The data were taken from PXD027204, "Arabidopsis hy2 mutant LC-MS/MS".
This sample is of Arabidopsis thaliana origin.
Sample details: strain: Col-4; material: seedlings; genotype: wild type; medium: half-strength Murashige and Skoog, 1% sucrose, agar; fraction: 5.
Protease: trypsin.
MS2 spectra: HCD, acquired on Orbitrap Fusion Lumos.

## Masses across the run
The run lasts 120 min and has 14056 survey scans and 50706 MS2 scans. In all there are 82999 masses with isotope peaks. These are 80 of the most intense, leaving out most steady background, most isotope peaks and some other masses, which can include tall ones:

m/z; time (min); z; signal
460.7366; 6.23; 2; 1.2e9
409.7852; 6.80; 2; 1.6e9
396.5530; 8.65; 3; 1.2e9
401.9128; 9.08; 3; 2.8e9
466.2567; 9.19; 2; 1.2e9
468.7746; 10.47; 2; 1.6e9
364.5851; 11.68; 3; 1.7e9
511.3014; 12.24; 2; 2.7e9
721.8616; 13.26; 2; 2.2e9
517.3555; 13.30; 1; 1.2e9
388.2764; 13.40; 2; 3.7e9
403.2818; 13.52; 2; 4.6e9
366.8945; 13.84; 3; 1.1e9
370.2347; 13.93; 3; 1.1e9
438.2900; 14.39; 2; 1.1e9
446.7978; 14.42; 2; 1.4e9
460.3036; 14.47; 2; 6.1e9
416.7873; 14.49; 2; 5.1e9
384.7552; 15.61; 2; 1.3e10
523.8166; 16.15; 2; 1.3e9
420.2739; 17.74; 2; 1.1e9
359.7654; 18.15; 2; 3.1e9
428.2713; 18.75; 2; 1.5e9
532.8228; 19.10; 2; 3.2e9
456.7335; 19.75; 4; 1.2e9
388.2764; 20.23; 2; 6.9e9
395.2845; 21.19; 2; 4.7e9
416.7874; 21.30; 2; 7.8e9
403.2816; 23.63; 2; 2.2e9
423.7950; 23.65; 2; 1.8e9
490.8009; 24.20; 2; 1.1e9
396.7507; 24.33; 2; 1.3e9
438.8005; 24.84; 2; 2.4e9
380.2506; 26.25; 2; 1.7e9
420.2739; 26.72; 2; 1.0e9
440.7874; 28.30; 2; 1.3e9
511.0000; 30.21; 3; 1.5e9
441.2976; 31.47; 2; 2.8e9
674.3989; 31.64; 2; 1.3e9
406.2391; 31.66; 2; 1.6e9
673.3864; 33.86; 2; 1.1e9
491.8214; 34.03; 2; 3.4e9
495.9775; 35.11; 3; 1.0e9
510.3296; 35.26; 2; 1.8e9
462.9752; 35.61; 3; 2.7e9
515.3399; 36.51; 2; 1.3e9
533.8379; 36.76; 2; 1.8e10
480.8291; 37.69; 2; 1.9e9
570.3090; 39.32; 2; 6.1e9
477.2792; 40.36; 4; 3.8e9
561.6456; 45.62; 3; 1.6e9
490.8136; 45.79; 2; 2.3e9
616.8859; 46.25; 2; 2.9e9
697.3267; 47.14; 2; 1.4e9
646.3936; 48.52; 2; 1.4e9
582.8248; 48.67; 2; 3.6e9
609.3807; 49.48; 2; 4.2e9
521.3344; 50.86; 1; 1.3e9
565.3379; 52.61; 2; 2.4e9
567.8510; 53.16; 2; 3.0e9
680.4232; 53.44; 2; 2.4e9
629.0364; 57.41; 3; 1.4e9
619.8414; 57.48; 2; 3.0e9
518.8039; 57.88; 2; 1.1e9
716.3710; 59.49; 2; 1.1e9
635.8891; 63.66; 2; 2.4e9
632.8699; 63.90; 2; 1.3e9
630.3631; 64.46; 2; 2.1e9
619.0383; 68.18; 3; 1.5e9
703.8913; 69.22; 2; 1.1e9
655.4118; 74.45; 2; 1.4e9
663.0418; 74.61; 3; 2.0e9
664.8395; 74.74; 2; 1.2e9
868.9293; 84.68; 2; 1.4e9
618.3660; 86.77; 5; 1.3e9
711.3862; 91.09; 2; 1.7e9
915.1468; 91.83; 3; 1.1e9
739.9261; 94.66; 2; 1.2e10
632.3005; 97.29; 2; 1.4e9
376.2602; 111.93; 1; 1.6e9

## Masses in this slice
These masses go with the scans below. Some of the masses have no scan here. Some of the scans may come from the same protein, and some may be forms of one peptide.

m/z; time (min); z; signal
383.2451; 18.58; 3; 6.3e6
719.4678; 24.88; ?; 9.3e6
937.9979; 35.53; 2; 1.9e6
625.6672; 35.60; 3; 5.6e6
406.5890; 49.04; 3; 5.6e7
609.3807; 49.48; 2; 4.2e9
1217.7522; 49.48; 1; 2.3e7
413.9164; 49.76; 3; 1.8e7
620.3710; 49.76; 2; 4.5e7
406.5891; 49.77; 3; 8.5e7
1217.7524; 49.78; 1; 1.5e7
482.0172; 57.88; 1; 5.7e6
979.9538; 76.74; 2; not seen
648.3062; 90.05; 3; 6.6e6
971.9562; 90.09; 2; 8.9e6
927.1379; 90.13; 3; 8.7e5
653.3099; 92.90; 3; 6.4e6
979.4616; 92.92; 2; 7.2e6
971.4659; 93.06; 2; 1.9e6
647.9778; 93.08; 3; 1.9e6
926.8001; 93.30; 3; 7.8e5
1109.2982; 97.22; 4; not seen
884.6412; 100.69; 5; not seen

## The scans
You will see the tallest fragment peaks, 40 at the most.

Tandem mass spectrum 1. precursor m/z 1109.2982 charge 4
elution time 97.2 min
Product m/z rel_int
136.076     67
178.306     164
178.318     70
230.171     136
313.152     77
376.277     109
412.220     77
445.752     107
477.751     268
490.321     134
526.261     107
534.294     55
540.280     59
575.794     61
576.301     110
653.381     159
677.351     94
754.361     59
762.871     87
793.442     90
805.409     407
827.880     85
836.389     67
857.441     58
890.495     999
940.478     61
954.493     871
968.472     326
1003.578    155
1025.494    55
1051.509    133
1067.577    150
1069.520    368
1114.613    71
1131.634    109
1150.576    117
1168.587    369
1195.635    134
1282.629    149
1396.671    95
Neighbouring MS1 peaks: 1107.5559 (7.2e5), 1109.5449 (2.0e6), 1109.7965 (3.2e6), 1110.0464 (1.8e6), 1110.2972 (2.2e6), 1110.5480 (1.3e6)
Interpreted peaks:
* 376.28 = y1 +K[TMT6plex]
* 490.32 = y2 +N
* 653.38 = y3 +Y
* 857.44 = y5 +GM[Oxidation]
* 954.49 = y6 +P
* 477.75 = y6(2+)
* 1067.58 = y7 +L
* 534.29 = y7(2+)
* 1195.64 = y8 +Q
* 576.30 = b4
* 677.35 = b5 +T
* 805.41 = b6 +Q
* 968.47 = b7 +Y
* 1069.52 = b8 +T
* 1168.59 = b9 +V
* 1282.63 = b10 +N
* 1396.67 = b11 +N
* 793.44 = y5-64
* 890.50 = y6-64
* 445.75 = y6-64(2+)
* 1003.58 = y7-64
* 1131.63 = y8-64
* 1051.51 = b8-18
* 1150.58 = b9-18
* 940.48 = a7
* 313.15 = internal NPT
* 412.22 = internal PTNV
* 540.28 = internal PTNVQ
* 136.08 = imm Y
* 230.17 = whole tag
Top candidate: [TMT6plex]-MGGTTQYTVNNQM[Oxidation]VNATLMNIADNPTNVQLPGM[Oxidation]YNK[TMT6plex] (medium, 75%) or [TMT6plex]-MGGTTQYTVNNQMVNATLM[Oxidation]NIADNPTNVQLPGM[Oxidation]YNK[TMT6plex] (very low, 15%)
Protein: Ribulose bisphosphate carboxylase/oxygenase activase, chloroplastic (RCA, P10896)

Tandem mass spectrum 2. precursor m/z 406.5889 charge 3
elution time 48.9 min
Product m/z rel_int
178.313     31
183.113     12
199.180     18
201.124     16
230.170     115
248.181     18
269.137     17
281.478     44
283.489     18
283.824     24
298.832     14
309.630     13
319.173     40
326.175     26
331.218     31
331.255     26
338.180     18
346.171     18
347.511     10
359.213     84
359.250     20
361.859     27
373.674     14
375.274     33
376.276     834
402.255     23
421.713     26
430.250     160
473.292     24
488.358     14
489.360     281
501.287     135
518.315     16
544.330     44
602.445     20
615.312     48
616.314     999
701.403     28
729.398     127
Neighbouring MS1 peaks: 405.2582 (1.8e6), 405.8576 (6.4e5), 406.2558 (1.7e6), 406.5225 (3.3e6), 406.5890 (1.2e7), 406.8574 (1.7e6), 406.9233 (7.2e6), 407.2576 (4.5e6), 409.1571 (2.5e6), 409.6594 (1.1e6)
Interpreted peaks:
* 376.28 = y1 +K[TMT6plex]
* 489.36 = y2 +I
* 602.45 = y3 +L
* 359.21 = b1 +[TMT6plex]-E
* 430.25 = b2 +A
* 501.29 = b3 +A
* 616.31 = b4 +D
* 729.40 = b5 +L
* 359.25 = y1-17
* 331.22 = a1
* 402.26 = a2
* 473.29 = a3
* 701.40 = a5
* 230.17 = whole tag
Top candidate: [TMT6plex]-EAADLIK[TMT6plex] (high, 99%)
Protein: Ribulose bisphosphate carboxylase/oxygenase activase, chloroplastic (RCA, P10896)

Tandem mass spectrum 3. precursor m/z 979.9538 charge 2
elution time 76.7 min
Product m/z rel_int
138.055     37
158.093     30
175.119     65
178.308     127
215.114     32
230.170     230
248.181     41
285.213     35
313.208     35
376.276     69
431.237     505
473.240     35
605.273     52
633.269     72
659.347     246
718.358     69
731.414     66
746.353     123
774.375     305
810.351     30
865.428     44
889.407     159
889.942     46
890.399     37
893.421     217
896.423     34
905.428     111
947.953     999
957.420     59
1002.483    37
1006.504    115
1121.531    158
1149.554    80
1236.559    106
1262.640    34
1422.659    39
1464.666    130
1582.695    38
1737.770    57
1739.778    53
Interpreted peaks:
* 175.12 = y1 +R
* 431.24 = y5
* 659.35 = y7 +LD
* 774.38 = y8 +D
* 889.41 = y9 +N[Deamidated]
* 1002.48 = y10 +I
* 1149.55 = y11 +F
* 1262.64 = y12 +L
* 1422.66 = y13 +C[Carbamidomethyl]
* 1582.70 = y14 +C[Carbamidomethyl]
* 810.35 = b4
* 957.42 = b5 +F
* 158.09 = y1-17
* 215.11 = y2-17
* 473.24 = b2-64
* 633.27 = b3-64
* 746.35 = b4-64
* 893.42 = b5-64
* 1006.50 = b6-64
* 1121.53 = b7-64
* 1236.56 = b8-64
* 1464.67 = b10-64
* 947.95 = p-64(2+)
* 230.17 = whole tag
Top candidate: [TMT6plex]-M[Oxidation]C[Carbamidomethyl]C[Carbamidomethyl]LFIN[Deamidated]DLDAGAGR (high, 99%)
Protein: Ribulose bisphosphate carboxylase/oxygenase activase, chloroplastic (RCA, P10896)

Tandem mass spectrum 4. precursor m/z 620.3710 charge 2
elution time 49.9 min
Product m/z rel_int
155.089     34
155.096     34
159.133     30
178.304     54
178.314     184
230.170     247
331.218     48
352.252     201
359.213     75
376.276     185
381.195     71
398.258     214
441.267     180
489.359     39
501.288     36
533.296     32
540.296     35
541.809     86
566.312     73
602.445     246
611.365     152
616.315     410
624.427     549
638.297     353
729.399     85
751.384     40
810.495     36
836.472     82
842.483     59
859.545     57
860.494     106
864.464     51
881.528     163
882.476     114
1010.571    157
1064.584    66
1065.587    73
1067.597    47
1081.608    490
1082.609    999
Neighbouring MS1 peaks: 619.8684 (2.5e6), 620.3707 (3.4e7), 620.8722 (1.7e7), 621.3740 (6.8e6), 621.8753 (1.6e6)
Compared with scan 2, the neutral mass is about 21.98 Da heavier. Recurring here: that scan's b1, b3, y1, y2 and y3. Moved by the same mass: that scan's b4 to 638.30, b5 to 751.38.
Interpreted peaks:
* 376.28 = y1 +K[TMT6plex]
* 489.36 = y2 +I
* 602.45 = y3 +L
* 810.50 = y5 +AD[Cation:Na]
* 881.53 = y6 +A
* 441.27 = y6(2+)
* 359.21 = b1 +[TMT6plex]-E
* 501.29 = b3 +AA
* 638.30 = b4 +D[Cation:Na]
* 751.38 = b5 +L
* 864.46 = b6 +I
* 331.22 = a1
* 836.47 = a6
* 611.37 = p-18(2+)
* 230.17 = whole tag
Top candidate: [TMT6plex]-EAADLIK[TMT6plex] plus a sodium ion in place of a proton (+21.982 Da), site not determined (fairly high, 90%)
Protein: Ribulose bisphosphate carboxylase/oxygenase activase, chloroplastic (RCA, P10896)

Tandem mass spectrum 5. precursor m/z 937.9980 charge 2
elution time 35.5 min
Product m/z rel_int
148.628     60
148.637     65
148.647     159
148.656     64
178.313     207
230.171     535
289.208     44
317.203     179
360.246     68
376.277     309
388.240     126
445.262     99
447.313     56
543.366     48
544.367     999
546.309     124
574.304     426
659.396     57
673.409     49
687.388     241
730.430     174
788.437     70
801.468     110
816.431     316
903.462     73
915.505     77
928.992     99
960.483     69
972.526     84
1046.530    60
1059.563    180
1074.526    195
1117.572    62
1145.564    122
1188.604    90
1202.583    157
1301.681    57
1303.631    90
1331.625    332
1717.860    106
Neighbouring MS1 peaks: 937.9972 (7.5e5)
Interpreted peaks:
* 376.28 = y1 +K[TMT6plex]
* 447.31 = y2 +A
* 544.37 = y3 +P
* 673.41 = y4 +E
* 730.43 = y5 +G
* 801.47 = y6 +A
* 915.51 = y7 +N
* 972.53 = y8 +G
* 1059.56 = y9 +S
* 1188.60 = y10 +E
* 1301.68 = y11 +L
* 317.20 = b1 +[TMT6plex]-S
* 388.24 = b2 +A
* 445.26 = b3 +G
* 574.30 = b4 +E
* 687.39 = b5 +L
* 816.43 = b6 +E
* 903.46 = b7 +S
* 960.48 = b8 +G
* 1074.53 = b9 +N
* 1145.56 = b10 +A
* 1202.58 = b11 +G
* 1331.63 = b12 +E
* 289.21 = a1
* 360.25 = a2
* 546.31 = a4
* 659.40 = a5
* 788.44 = a6
* 1046.53 = a9
* 1117.57 = a10
* 1303.63 = a12
* 928.99 = p-18(2+)
* 230.17 = whole tag
Top candidate: [TMT6plex]-SAGELESGNAGEPAK[TMT6plex] (high, 99%)
Protein: Ribulose bisphosphate carboxylase/oxygenase activase, chloroplastic (RCA, P10896)

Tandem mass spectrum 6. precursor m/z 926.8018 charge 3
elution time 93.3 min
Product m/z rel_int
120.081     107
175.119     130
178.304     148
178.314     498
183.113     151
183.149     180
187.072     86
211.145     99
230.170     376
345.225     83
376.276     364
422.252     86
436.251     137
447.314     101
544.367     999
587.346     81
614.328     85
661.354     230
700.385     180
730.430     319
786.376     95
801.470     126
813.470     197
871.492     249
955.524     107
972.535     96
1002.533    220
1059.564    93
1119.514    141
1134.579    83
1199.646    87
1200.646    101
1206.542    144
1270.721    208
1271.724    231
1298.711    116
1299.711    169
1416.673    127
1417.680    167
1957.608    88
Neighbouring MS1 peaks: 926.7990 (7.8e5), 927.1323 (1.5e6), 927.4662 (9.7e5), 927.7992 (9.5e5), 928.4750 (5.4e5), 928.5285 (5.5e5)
Relative to scan 5, this peptide measures about 903.40 Da heavier. Recurring here: scan 5's y1, y2, y3, y5, y6, y8 and y9.
Interpreted peaks:
* 376.28 = y1 +K[TMT6plex]
* 447.31 = y2 +A
* 544.37 = y3 +P
* 730.43 = y5 +GE
* 801.47 = y6 +A
* 972.54 = y8 +GN
* 1059.56 = y9 +S
* 661.35 = b4
* 871.49 = b6 +PI
* 1002.53 = b7 +M
* 230.17 = whole tag
Top candidate: [TMT6plex]-M[Oxidation]GINPIMMSAGELESGNAGEPAK[TMT6plex] (fairly high, 90%)
Protein: Ribulose bisphosphate carboxylase/oxygenase activase, chloroplastic (RCA, P10896)

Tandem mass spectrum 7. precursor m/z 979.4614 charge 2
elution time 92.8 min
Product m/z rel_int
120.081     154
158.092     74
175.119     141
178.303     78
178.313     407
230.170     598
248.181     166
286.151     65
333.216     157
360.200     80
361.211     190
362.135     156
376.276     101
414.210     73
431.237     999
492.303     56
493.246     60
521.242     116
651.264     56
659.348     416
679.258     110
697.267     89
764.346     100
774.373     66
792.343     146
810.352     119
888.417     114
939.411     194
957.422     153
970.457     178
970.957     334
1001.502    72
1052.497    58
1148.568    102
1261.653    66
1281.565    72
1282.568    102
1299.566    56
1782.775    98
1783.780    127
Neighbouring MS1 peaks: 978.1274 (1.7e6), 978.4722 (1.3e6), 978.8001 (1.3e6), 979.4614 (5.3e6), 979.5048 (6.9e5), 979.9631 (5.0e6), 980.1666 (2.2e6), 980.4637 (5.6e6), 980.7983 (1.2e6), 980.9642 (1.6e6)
Against scan 3, the neutral mass is about 0.98 Da lighter. The peaks in common include that scan's b4, b5, y1, y5, y7 and y8. Shifted by that mass: that scan's y9 to 888.42, y10 to 1001.50, y11 to 1148.57, y12 to 1261.65.
Interpreted peaks:
* 175.12 = y1 +R
* 360.20 = y4 +GAG
* 431.24 = y5 +A
* 659.35 = y7 +LD
* 774.37 = y8 +D
* 888.42 = y9 +N
* 1001.50 = y10 +I
* 1148.57 = y11 +F
* 1261.65 = y12 +L
* 697.27 = b3 +[TMT6plex]-M[Oxidation]C[Carbamidomethyl]C[Carbamidomethyl]
* 810.35 = b4 +L
* 957.42 = b5 +F
* 1299.57 = b8 +IND
* 158.09 = y1-17
* 286.15 = y3-17
* 414.21 = y5-17
* 679.26 = b3-18
* 792.34 = b4-18
* 939.41 = b5-18
* 1052.50 = b6-18
* 1281.57 = b8-18
* 970.46 = p-18(2+)
* 120.08 = imm F
* 230.17 = whole tag
* 970.96 = p-18(2+)+i
* 1282.57 = b8-18+i
Top candidate: [TMT6plex]-M[Oxidation]C[Carbamidomethyl]C[Carbamidomethyl]LFINDLDAGAGR (high, 99%)
Protein: Ribulose bisphosphate carboxylase/oxygenase activase, chloroplastic (RCA, P10896)

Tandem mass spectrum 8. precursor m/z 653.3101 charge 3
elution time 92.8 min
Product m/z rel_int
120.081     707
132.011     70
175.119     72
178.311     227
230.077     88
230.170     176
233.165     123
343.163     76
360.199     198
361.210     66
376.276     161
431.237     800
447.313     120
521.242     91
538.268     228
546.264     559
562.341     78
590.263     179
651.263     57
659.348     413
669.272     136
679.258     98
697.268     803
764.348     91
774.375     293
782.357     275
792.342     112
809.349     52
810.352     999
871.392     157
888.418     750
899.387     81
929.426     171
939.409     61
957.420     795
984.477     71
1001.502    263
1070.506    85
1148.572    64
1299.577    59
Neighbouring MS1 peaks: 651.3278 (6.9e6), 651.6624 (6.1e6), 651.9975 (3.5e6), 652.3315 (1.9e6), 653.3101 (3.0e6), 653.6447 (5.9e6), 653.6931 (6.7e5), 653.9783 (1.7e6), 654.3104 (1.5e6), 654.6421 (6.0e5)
Same neutral mass as scan 7, in a different charge state and at about the same time. Recurring here: that scan's y1, y4, y5, y7, y8, y9, y10 and y11.
Interpreted peaks:
* 175.12 = y1 +R
* 360.20 = y4 +GAG
* 431.24 = y5 +A
* 546.26 = y6 +D
* 659.35 = y7 +L
* 774.38 = y8 +D
* 888.42 = y9 +N
* 1001.50 = y10 +I
* 1148.57 = y11 +F
* 697.27 = b3 +[TMT6plex]-M[Oxidation]C[Carbamidomethyl]C[Carbamidomethyl]
* 810.35 = b4 +L
* 957.42 = b5 +F
* 1070.51 = b6 +I
* 1299.58 = b8 +ND
* 871.39 = y9-17
* 984.48 = y10-17
* 782.36 = y14-18(2+)
* 679.26 = b3-18
* 792.34 = b4-18
* 939.41 = b5-18
* 669.27 = a3
* 929.43 = a5
* 230.08 = internal ND
* 343.16 = internal IND
* 120.08 = imm F
* 230.17 = whole tag
Top candidate: [TMT6plex]-M[Oxidation]C[Carbamidomethyl]C[Carbamidomethyl]LFINDLDAGAGR (high, 99%)
Protein: Ribulose bisphosphate carboxylase/oxygenase activase, chloroplastic (RCA, P10896)

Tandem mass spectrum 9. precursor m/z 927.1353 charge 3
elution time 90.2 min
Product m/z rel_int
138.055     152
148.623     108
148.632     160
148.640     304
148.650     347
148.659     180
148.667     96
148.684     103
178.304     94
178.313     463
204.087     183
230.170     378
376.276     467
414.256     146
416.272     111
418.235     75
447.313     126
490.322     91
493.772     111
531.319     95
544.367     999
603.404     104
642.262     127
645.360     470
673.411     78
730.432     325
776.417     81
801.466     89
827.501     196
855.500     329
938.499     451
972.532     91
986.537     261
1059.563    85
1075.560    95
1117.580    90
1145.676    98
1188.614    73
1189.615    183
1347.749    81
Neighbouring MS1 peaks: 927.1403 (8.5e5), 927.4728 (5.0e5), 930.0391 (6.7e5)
Interpreted peaks:
* 376.28 = y1 +K[TMT6plex]
* 447.31 = y2 +A
* 544.37 = y3 +P
* 673.41 = y4 +E
* 730.43 = y5 +G
* 801.47 = y6 +A
* 972.53 = y8 +GN
* 1059.56 = y9 +S
* 1188.61 = y10 +E
* 418.24 = b2 +[TMT6plex]-MG
* 531.32 = b3 +I
* 645.36 = b4 +N
* 855.50 = b6 +PI
* 986.54 = b7 +M
* 827.50 = a6
* 230.17 = whole tag
* 1189.62 = y10+i
Top candidate: [TMT6plex]-MGINPIMM[Oxidation]SAGELESGNAGEPAK[TMT6plex] selected as M+1 (high, 99%)
Protein: Ribulose bisphosphate carboxylase/oxygenase activase, chloroplastic (RCA, P10896)

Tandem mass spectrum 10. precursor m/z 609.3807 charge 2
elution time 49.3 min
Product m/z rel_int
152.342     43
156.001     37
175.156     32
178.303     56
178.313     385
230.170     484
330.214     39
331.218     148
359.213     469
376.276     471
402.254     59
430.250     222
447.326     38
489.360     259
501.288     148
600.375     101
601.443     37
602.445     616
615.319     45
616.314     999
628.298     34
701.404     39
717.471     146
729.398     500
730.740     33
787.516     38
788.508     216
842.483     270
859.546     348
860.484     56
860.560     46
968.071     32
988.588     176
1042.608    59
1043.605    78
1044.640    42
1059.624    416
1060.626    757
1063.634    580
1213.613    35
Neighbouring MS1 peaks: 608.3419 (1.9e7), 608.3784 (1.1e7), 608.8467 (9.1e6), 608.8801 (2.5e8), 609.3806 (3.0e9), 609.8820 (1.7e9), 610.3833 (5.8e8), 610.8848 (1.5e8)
Same neutral mass as scan 2, at another charge and at about the same time. Shared peaks include that scan's b1, b2, b3, b4, b5, y1, y2 and y3.
Interpreted peaks:
* 376.28 = y1 +K[TMT6plex]
* 489.36 = y2 +I
* 602.45 = y3 +L
* 717.47 = y4 +D
* 788.51 = y5 +A
* 859.55 = y6 +A
* 359.21 = b1 +[TMT6plex]-E
* 430.25 = b2 +A
* 501.29 = b3 +A
* 616.31 = b4 +D
* 729.40 = b5 +L
* 842.48 = b6 +I
* 331.22 = a1
* 402.25 = a2
* 701.40 = a5
* 600.38 = p-18(2+)
* 230.17 = whole tag
Top candidate: [TMT6plex]-EAADLIK[TMT6plex] (high, 99%)
Protein: Ribulose bisphosphate carboxylase/oxygenase activase, chloroplastic (RCA, P10896)

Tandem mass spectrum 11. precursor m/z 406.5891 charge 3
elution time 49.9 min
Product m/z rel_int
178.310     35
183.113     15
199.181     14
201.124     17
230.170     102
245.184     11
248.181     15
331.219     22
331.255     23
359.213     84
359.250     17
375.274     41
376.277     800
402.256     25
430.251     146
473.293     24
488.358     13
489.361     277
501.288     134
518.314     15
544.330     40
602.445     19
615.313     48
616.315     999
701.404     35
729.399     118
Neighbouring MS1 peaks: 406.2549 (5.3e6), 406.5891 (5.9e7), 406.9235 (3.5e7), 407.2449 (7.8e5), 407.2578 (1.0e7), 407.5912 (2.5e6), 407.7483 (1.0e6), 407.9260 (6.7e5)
Same precursor as scan 2. Recurring here: scan 2's b1, b2, b3, b4, b5, y1, y2 and y3.
Interpreted peaks:
* 376.28 = y1 +K[TMT6plex]
* 489.36 = y2 +I
* 245.18 = y2(2+)
* 602.45 = y3 +L
* 359.21 = b1 +[TMT6plex]-E
* 430.25 = b2 +A
* 501.29 = b3 +A
* 616.32 = b4 +D
* 729.40 = b5 +L
* 359.25 = y1-17
* 331.22 = a1
* 402.26 = a2
* 473.29 = a3
* 701.40 = a5
* 230.17 = whole tag
Top candidate: [TMT6plex]-EAADLIK[TMT6plex] (fairly high, 95%)
Protein: Ribulose bisphosphate carboxylase/oxygenase activase, chloroplastic (RCA, P10896)

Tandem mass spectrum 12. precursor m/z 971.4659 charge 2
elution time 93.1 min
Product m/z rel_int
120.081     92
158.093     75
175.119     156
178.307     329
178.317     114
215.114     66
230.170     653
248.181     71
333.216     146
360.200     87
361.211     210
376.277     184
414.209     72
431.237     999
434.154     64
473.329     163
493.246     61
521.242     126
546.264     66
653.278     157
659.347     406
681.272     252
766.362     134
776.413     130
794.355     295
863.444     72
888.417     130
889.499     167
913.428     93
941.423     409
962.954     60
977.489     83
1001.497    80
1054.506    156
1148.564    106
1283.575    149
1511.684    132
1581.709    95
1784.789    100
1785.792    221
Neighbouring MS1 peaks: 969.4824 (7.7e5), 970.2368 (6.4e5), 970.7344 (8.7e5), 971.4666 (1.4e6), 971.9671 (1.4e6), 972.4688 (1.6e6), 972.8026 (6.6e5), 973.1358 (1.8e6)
Compared with scan 7, this peptide measures about 15.99 Da lighter. Shared peaks include scan 7's y1, y4, y5, y7, y9, y10 and y11. Shifted by that mass: scan 7's b3 to 681.27, b4 to 794.36, b5 to 941.42, b8 to 1283.58.
Interpreted peaks:
* 175.12 = y1 +R
* 360.20 = y4 +GAG
* 431.24 = y5 +A
* 546.26 = y6 +D
* 659.35 = y7 +L
* 888.42 = y9 +ND
* 1001.50 = y10 +I
* 1148.56 = y11 +F
* 1581.71 = y14 +C[Carbamidomethyl]C[Carbamidomethyl]L
* 361.21 = b1 +[TMT6plex]-M
* 521.24 = b2 +C[Carbamidomethyl]
* 681.27 = b3 +C[Carbamidomethyl]
* 794.36 = b4 +L
* 941.42 = b5 +F
* 1054.51 = b6 +I
* 1283.58 = b8 +ND
* 1511.68 = b10 +LD
* 158.09 = y1-17
* 215.11 = y2-17
* 414.21 = y5-17
* 333.22 = a1
* 493.25 = a2
* 653.28 = a3
* 766.36 = a4
* 913.43 = a5
* 962.95 = p-17(2+)
* 434.15 = internal C[Carbamidomethyl]C[Carbamidomethyl]L
* 120.08 = imm F
* 230.17 = whole tag
Top candidate: [TMT6plex]-MC[Carbamidomethyl]C[Carbamidomethyl]LFINDLDAGAGR (high, 99%)
Protein: Ribulose bisphosphate carboxylase/oxygenase activase, chloroplastic (RCA, P10896)

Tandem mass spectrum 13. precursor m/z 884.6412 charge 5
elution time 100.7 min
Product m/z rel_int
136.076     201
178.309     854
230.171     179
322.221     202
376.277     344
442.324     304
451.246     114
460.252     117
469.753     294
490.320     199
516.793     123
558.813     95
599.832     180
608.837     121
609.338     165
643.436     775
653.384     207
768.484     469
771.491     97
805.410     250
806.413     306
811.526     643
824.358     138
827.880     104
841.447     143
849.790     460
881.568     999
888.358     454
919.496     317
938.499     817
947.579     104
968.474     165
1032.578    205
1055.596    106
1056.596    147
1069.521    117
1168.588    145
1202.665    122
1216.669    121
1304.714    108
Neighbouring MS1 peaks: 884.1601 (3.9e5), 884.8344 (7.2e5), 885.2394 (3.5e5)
Interpreted peaks:
* 376.28 = y1 +K[TMT6plex]
* 490.32 = y2 +N
* 653.38 = y3 +Y
* 841.45 = y5 +GM
* 938.50 = y6 +P
* 469.75 = y6(2+)
* 805.41 = b6
* 968.47 = b7 +Y
* 1069.52 = b8 +T
* 1168.59 = b9 +V
* 136.08 = imm Y
* 230.17 = whole tag
* 806.41 = b6+i
Top candidate: [TMT6plex]-MGGTTQYTVNNQM[Oxidation]VNATLMNIADNPTNVQLPGMYNK[TMT6plex] selected as M+1 (low, 45%) or [TMT6plex]-MGGTTQYTVNNQMVNATLM[Oxidation]NIADNPTNVQLPGMYNK[TMT6plex] selected as M+1 (very low, 35%)
Protein: Ribulose bisphosphate carboxylase/oxygenase activase, chloroplastic (RCA, P10896), if the peptide is right

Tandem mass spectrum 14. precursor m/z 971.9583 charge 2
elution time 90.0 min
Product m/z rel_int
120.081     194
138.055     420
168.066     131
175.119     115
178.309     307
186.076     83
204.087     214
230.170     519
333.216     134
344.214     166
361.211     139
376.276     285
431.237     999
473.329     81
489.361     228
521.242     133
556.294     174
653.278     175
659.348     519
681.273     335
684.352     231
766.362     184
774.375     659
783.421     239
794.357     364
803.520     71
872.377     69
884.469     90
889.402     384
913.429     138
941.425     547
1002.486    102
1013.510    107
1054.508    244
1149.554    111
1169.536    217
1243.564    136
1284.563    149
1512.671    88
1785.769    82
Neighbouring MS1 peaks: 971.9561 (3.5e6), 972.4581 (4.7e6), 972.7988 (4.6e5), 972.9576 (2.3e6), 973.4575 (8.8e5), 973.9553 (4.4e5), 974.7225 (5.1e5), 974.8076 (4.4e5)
Compared with scan 12, the neutral mass is about 0.98 Da heavier. Recurring here: scan 12's b2, b3, b4, b5, b6, y1, y5 and y7. Shifted by that mass: that scan's b8 to 1284.56, b10 to 1512.67, y9 to 889.40, y10 to 1002.49, y11 to 1149.55.
Interpreted peaks:
* 175.12 = y1 +R
* 431.24 = y5
* 659.35 = y7 +LD
* 774.38 = y8 +D
* 889.40 = y9 +N[Deamidated]
* 1002.49 = y10 +I
* 1149.55 = y11 +F
* 361.21 = b1 +[TMT6plex]-M
* 521.24 = b2 +C[Carbamidomethyl]
* 681.27 = b3 +C[Carbamidomethyl]
* 794.36 = b4 +L
* 941.43 = b5 +F
* 1054.51 = b6 +I
* 1169.54 = b7 +N[Deamidated]
* 1284.56 = b8 +D
* 1512.67 = b10 +LD
* 872.38 = y9-17
* 333.22 = a1
* 653.28 = a3
* 766.36 = a4
* 913.43 = a5
* 120.08 = imm F
* 230.17 = whole tag
Top candidate: [TMT6plex]-MC[Carbamidomethyl]C[Carbamidomethyl]LFIN[Deamidated]DLDAGAGR (high, 99%)
Protein: Ribulose bisphosphate carboxylase/oxygenase activase, chloroplastic (RCA, P10896)

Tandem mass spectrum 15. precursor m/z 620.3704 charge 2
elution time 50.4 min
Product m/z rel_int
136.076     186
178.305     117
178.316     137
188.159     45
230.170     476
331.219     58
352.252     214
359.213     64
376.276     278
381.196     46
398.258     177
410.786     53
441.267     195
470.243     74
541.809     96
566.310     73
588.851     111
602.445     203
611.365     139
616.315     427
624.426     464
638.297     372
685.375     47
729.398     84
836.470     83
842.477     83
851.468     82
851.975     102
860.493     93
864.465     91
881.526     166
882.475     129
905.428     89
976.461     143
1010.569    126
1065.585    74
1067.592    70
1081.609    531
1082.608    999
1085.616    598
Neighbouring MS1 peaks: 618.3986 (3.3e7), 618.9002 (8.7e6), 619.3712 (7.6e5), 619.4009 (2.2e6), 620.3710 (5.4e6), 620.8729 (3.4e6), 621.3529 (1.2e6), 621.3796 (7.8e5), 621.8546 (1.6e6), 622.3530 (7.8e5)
The same precursor as scan 4. The peaks in common include that scan's b1, b4, b6, y1, y3, y6 and y6(2+).
Interpreted peaks:
* 376.28 = y1 +K[TMT6plex]
* 602.45 = y3 +LI
* 881.53 = y6 +AAD[Cation:Na]
* 441.27 = y6(2+)
* 359.21 = b1 +[TMT6plex]-E
* 638.30 = b4 +AAD[Cation:Na]
* 864.47 = b6 +LI
* 331.22 = a1
* 836.47 = a6
* 611.37 = p-18(2+)
* 230.17 = whole tag
Top candidate: [TMT6plex]-EAADLIK[TMT6plex], carrying a sodium ion in place of a proton (+21.982 Da) at an undetermined site (fairly high, 85%)
Protein: Ribulose bisphosphate carboxylase/oxygenase activase, chloroplastic (RCA, P10896)

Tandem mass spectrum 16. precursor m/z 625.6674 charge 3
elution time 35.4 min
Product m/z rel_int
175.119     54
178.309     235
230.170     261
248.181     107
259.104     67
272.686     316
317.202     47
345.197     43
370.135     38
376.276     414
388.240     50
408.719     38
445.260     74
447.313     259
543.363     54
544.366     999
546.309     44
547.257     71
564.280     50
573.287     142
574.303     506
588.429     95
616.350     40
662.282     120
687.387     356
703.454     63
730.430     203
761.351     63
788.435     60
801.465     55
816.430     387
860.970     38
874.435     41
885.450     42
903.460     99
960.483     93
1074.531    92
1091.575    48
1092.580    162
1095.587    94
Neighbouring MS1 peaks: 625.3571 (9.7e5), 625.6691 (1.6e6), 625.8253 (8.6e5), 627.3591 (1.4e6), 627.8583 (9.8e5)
Same neutral mass as scan 5, at another charge and at about the same time. Recurring here: that scan's b7, b8, b9, y1, y2, y3, y5 and y6.
Interpreted peaks:
* 376.28 = y1 +K[TMT6plex]
* 447.31 = y2 +A
* 544.37 = y3 +P
* 272.69 = y3(2+)
* 730.43 = y5 +GE
* 801.47 = y6 +A
* 317.20 = b1 +[TMT6plex]-S
* 388.24 = b2 +A
* 445.26 = b3 +G
* 574.30 = b4 +E
* 687.39 = b5 +L
* 816.43 = b6 +E
* 903.46 = b7 +S
* 960.48 = b8 +G
* 1074.53 = b9 +N
* 885.45 = b7-18
* 546.31 = a4
* 788.44 = a6
* 259.10 = internal SGN
* 230.17 = whole tag
Top candidate: [TMT6plex]-SAGELESGNAGEPAK[TMT6plex] (high, 99%)
Protein: Ribulose bisphosphate carboxylase/oxygenase activase, chloroplastic (RCA, P10896)

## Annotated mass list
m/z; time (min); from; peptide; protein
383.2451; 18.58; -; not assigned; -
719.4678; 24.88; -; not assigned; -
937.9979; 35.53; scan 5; [TMT6plex]-SAGELESGNAGEPAK[TMT6plex]; RCA
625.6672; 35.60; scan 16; [TMT6plex]-SAGELESGNAGEPAK[TMT6plex]; RCA
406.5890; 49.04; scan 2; [TMT6plex]-EAADLIK[TMT6plex]; RCA
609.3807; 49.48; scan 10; [TMT6plex]-EAADLIK[TMT6plex]; RCA
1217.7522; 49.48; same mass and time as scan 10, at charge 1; [TMT6plex]-EAADLIK[TMT6plex]; RCA
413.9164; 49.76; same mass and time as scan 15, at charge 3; [TMT6plex]-EAADLIK[TMT6plex] plus a sodium ion in place of a proton (+21.982 Da), site not determined; RCA
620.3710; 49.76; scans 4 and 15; [TMT6plex]-EAADLIK[TMT6plex] with a sodium ion in place of a proton (+21.982 Da); the site is not settled; RCA
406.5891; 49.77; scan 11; [TMT6plex]-EAADLIK[TMT6plex]; RCA
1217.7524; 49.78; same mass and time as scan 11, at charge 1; [TMT6plex]-EAADLIK[TMT6plex]; RCA
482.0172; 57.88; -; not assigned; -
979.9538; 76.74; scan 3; [TMT6plex]-M[Oxidation]C[Carbamidomethyl]C[Carbamidomethyl]LFIN[Deamidated]DLDAGAGR; RCA
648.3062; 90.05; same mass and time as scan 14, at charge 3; [TMT6plex]-MC[Carbamidomethyl]C[Carbamidomethyl]LFIN[Deamidated]DLDAGAGR; RCA
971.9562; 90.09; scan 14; [TMT6plex]-MC[Carbamidomethyl]C[Carbamidomethyl]LFIN[Deamidated]DLDAGAGR; RCA
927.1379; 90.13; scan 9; [TMT6plex]-MGINPIMM[Oxidation]SAGELESGNAGEPAK[TMT6plex] selected as M+1; RCA
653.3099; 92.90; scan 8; [TMT6plex]-M[Oxidation]C[Carbamidomethyl]C[Carbamidomethyl]LFINDLDAGAGR; RCA
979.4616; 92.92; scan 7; [TMT6plex]-M[Oxidation]C[Carbamidomethyl]C[Carbamidomethyl]LFINDLDAGAGR; RCA
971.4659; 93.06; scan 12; [TMT6plex]-MC[Carbamidomethyl]C[Carbamidomethyl]LFINDLDAGAGR; RCA
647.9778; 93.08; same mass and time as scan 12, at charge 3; [TMT6plex]-MC[Carbamidomethyl]C[Carbamidomethyl]LFINDLDAGAGR; RCA
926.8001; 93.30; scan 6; [TMT6plex]-M[Oxidation]GINPIMMSAGELESGNAGEPAK[TMT6plex]; RCA
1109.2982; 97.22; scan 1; [TMT6plex]-MGGTTQYTVNNQM[Oxidation]VNATLMNIADNPTNVQLPGM[Oxidation]YNK[TMT6plex] (site uncertain); RCA
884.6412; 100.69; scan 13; [TMT6plex]-MGGTTQYTVNNQM[Oxidation]VNATLMNIADNPTNVQLPGMYNK[TMT6plex] selected as M+1 (only a guess); RCA, if the peptide is right

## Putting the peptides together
- Scans 1, 2, 3, 4, 5, 6, 7, 8, 9, 10, 11, 12, 14, 15 and 16: 5 peptides of Ribulose bisphosphate carboxylase/oxygenase activase, chloroplastic (RCA, P10896). These scans cover residues 182-204, 212-218 and 222-272 of its 474 residues. Scan 13 may belong here too.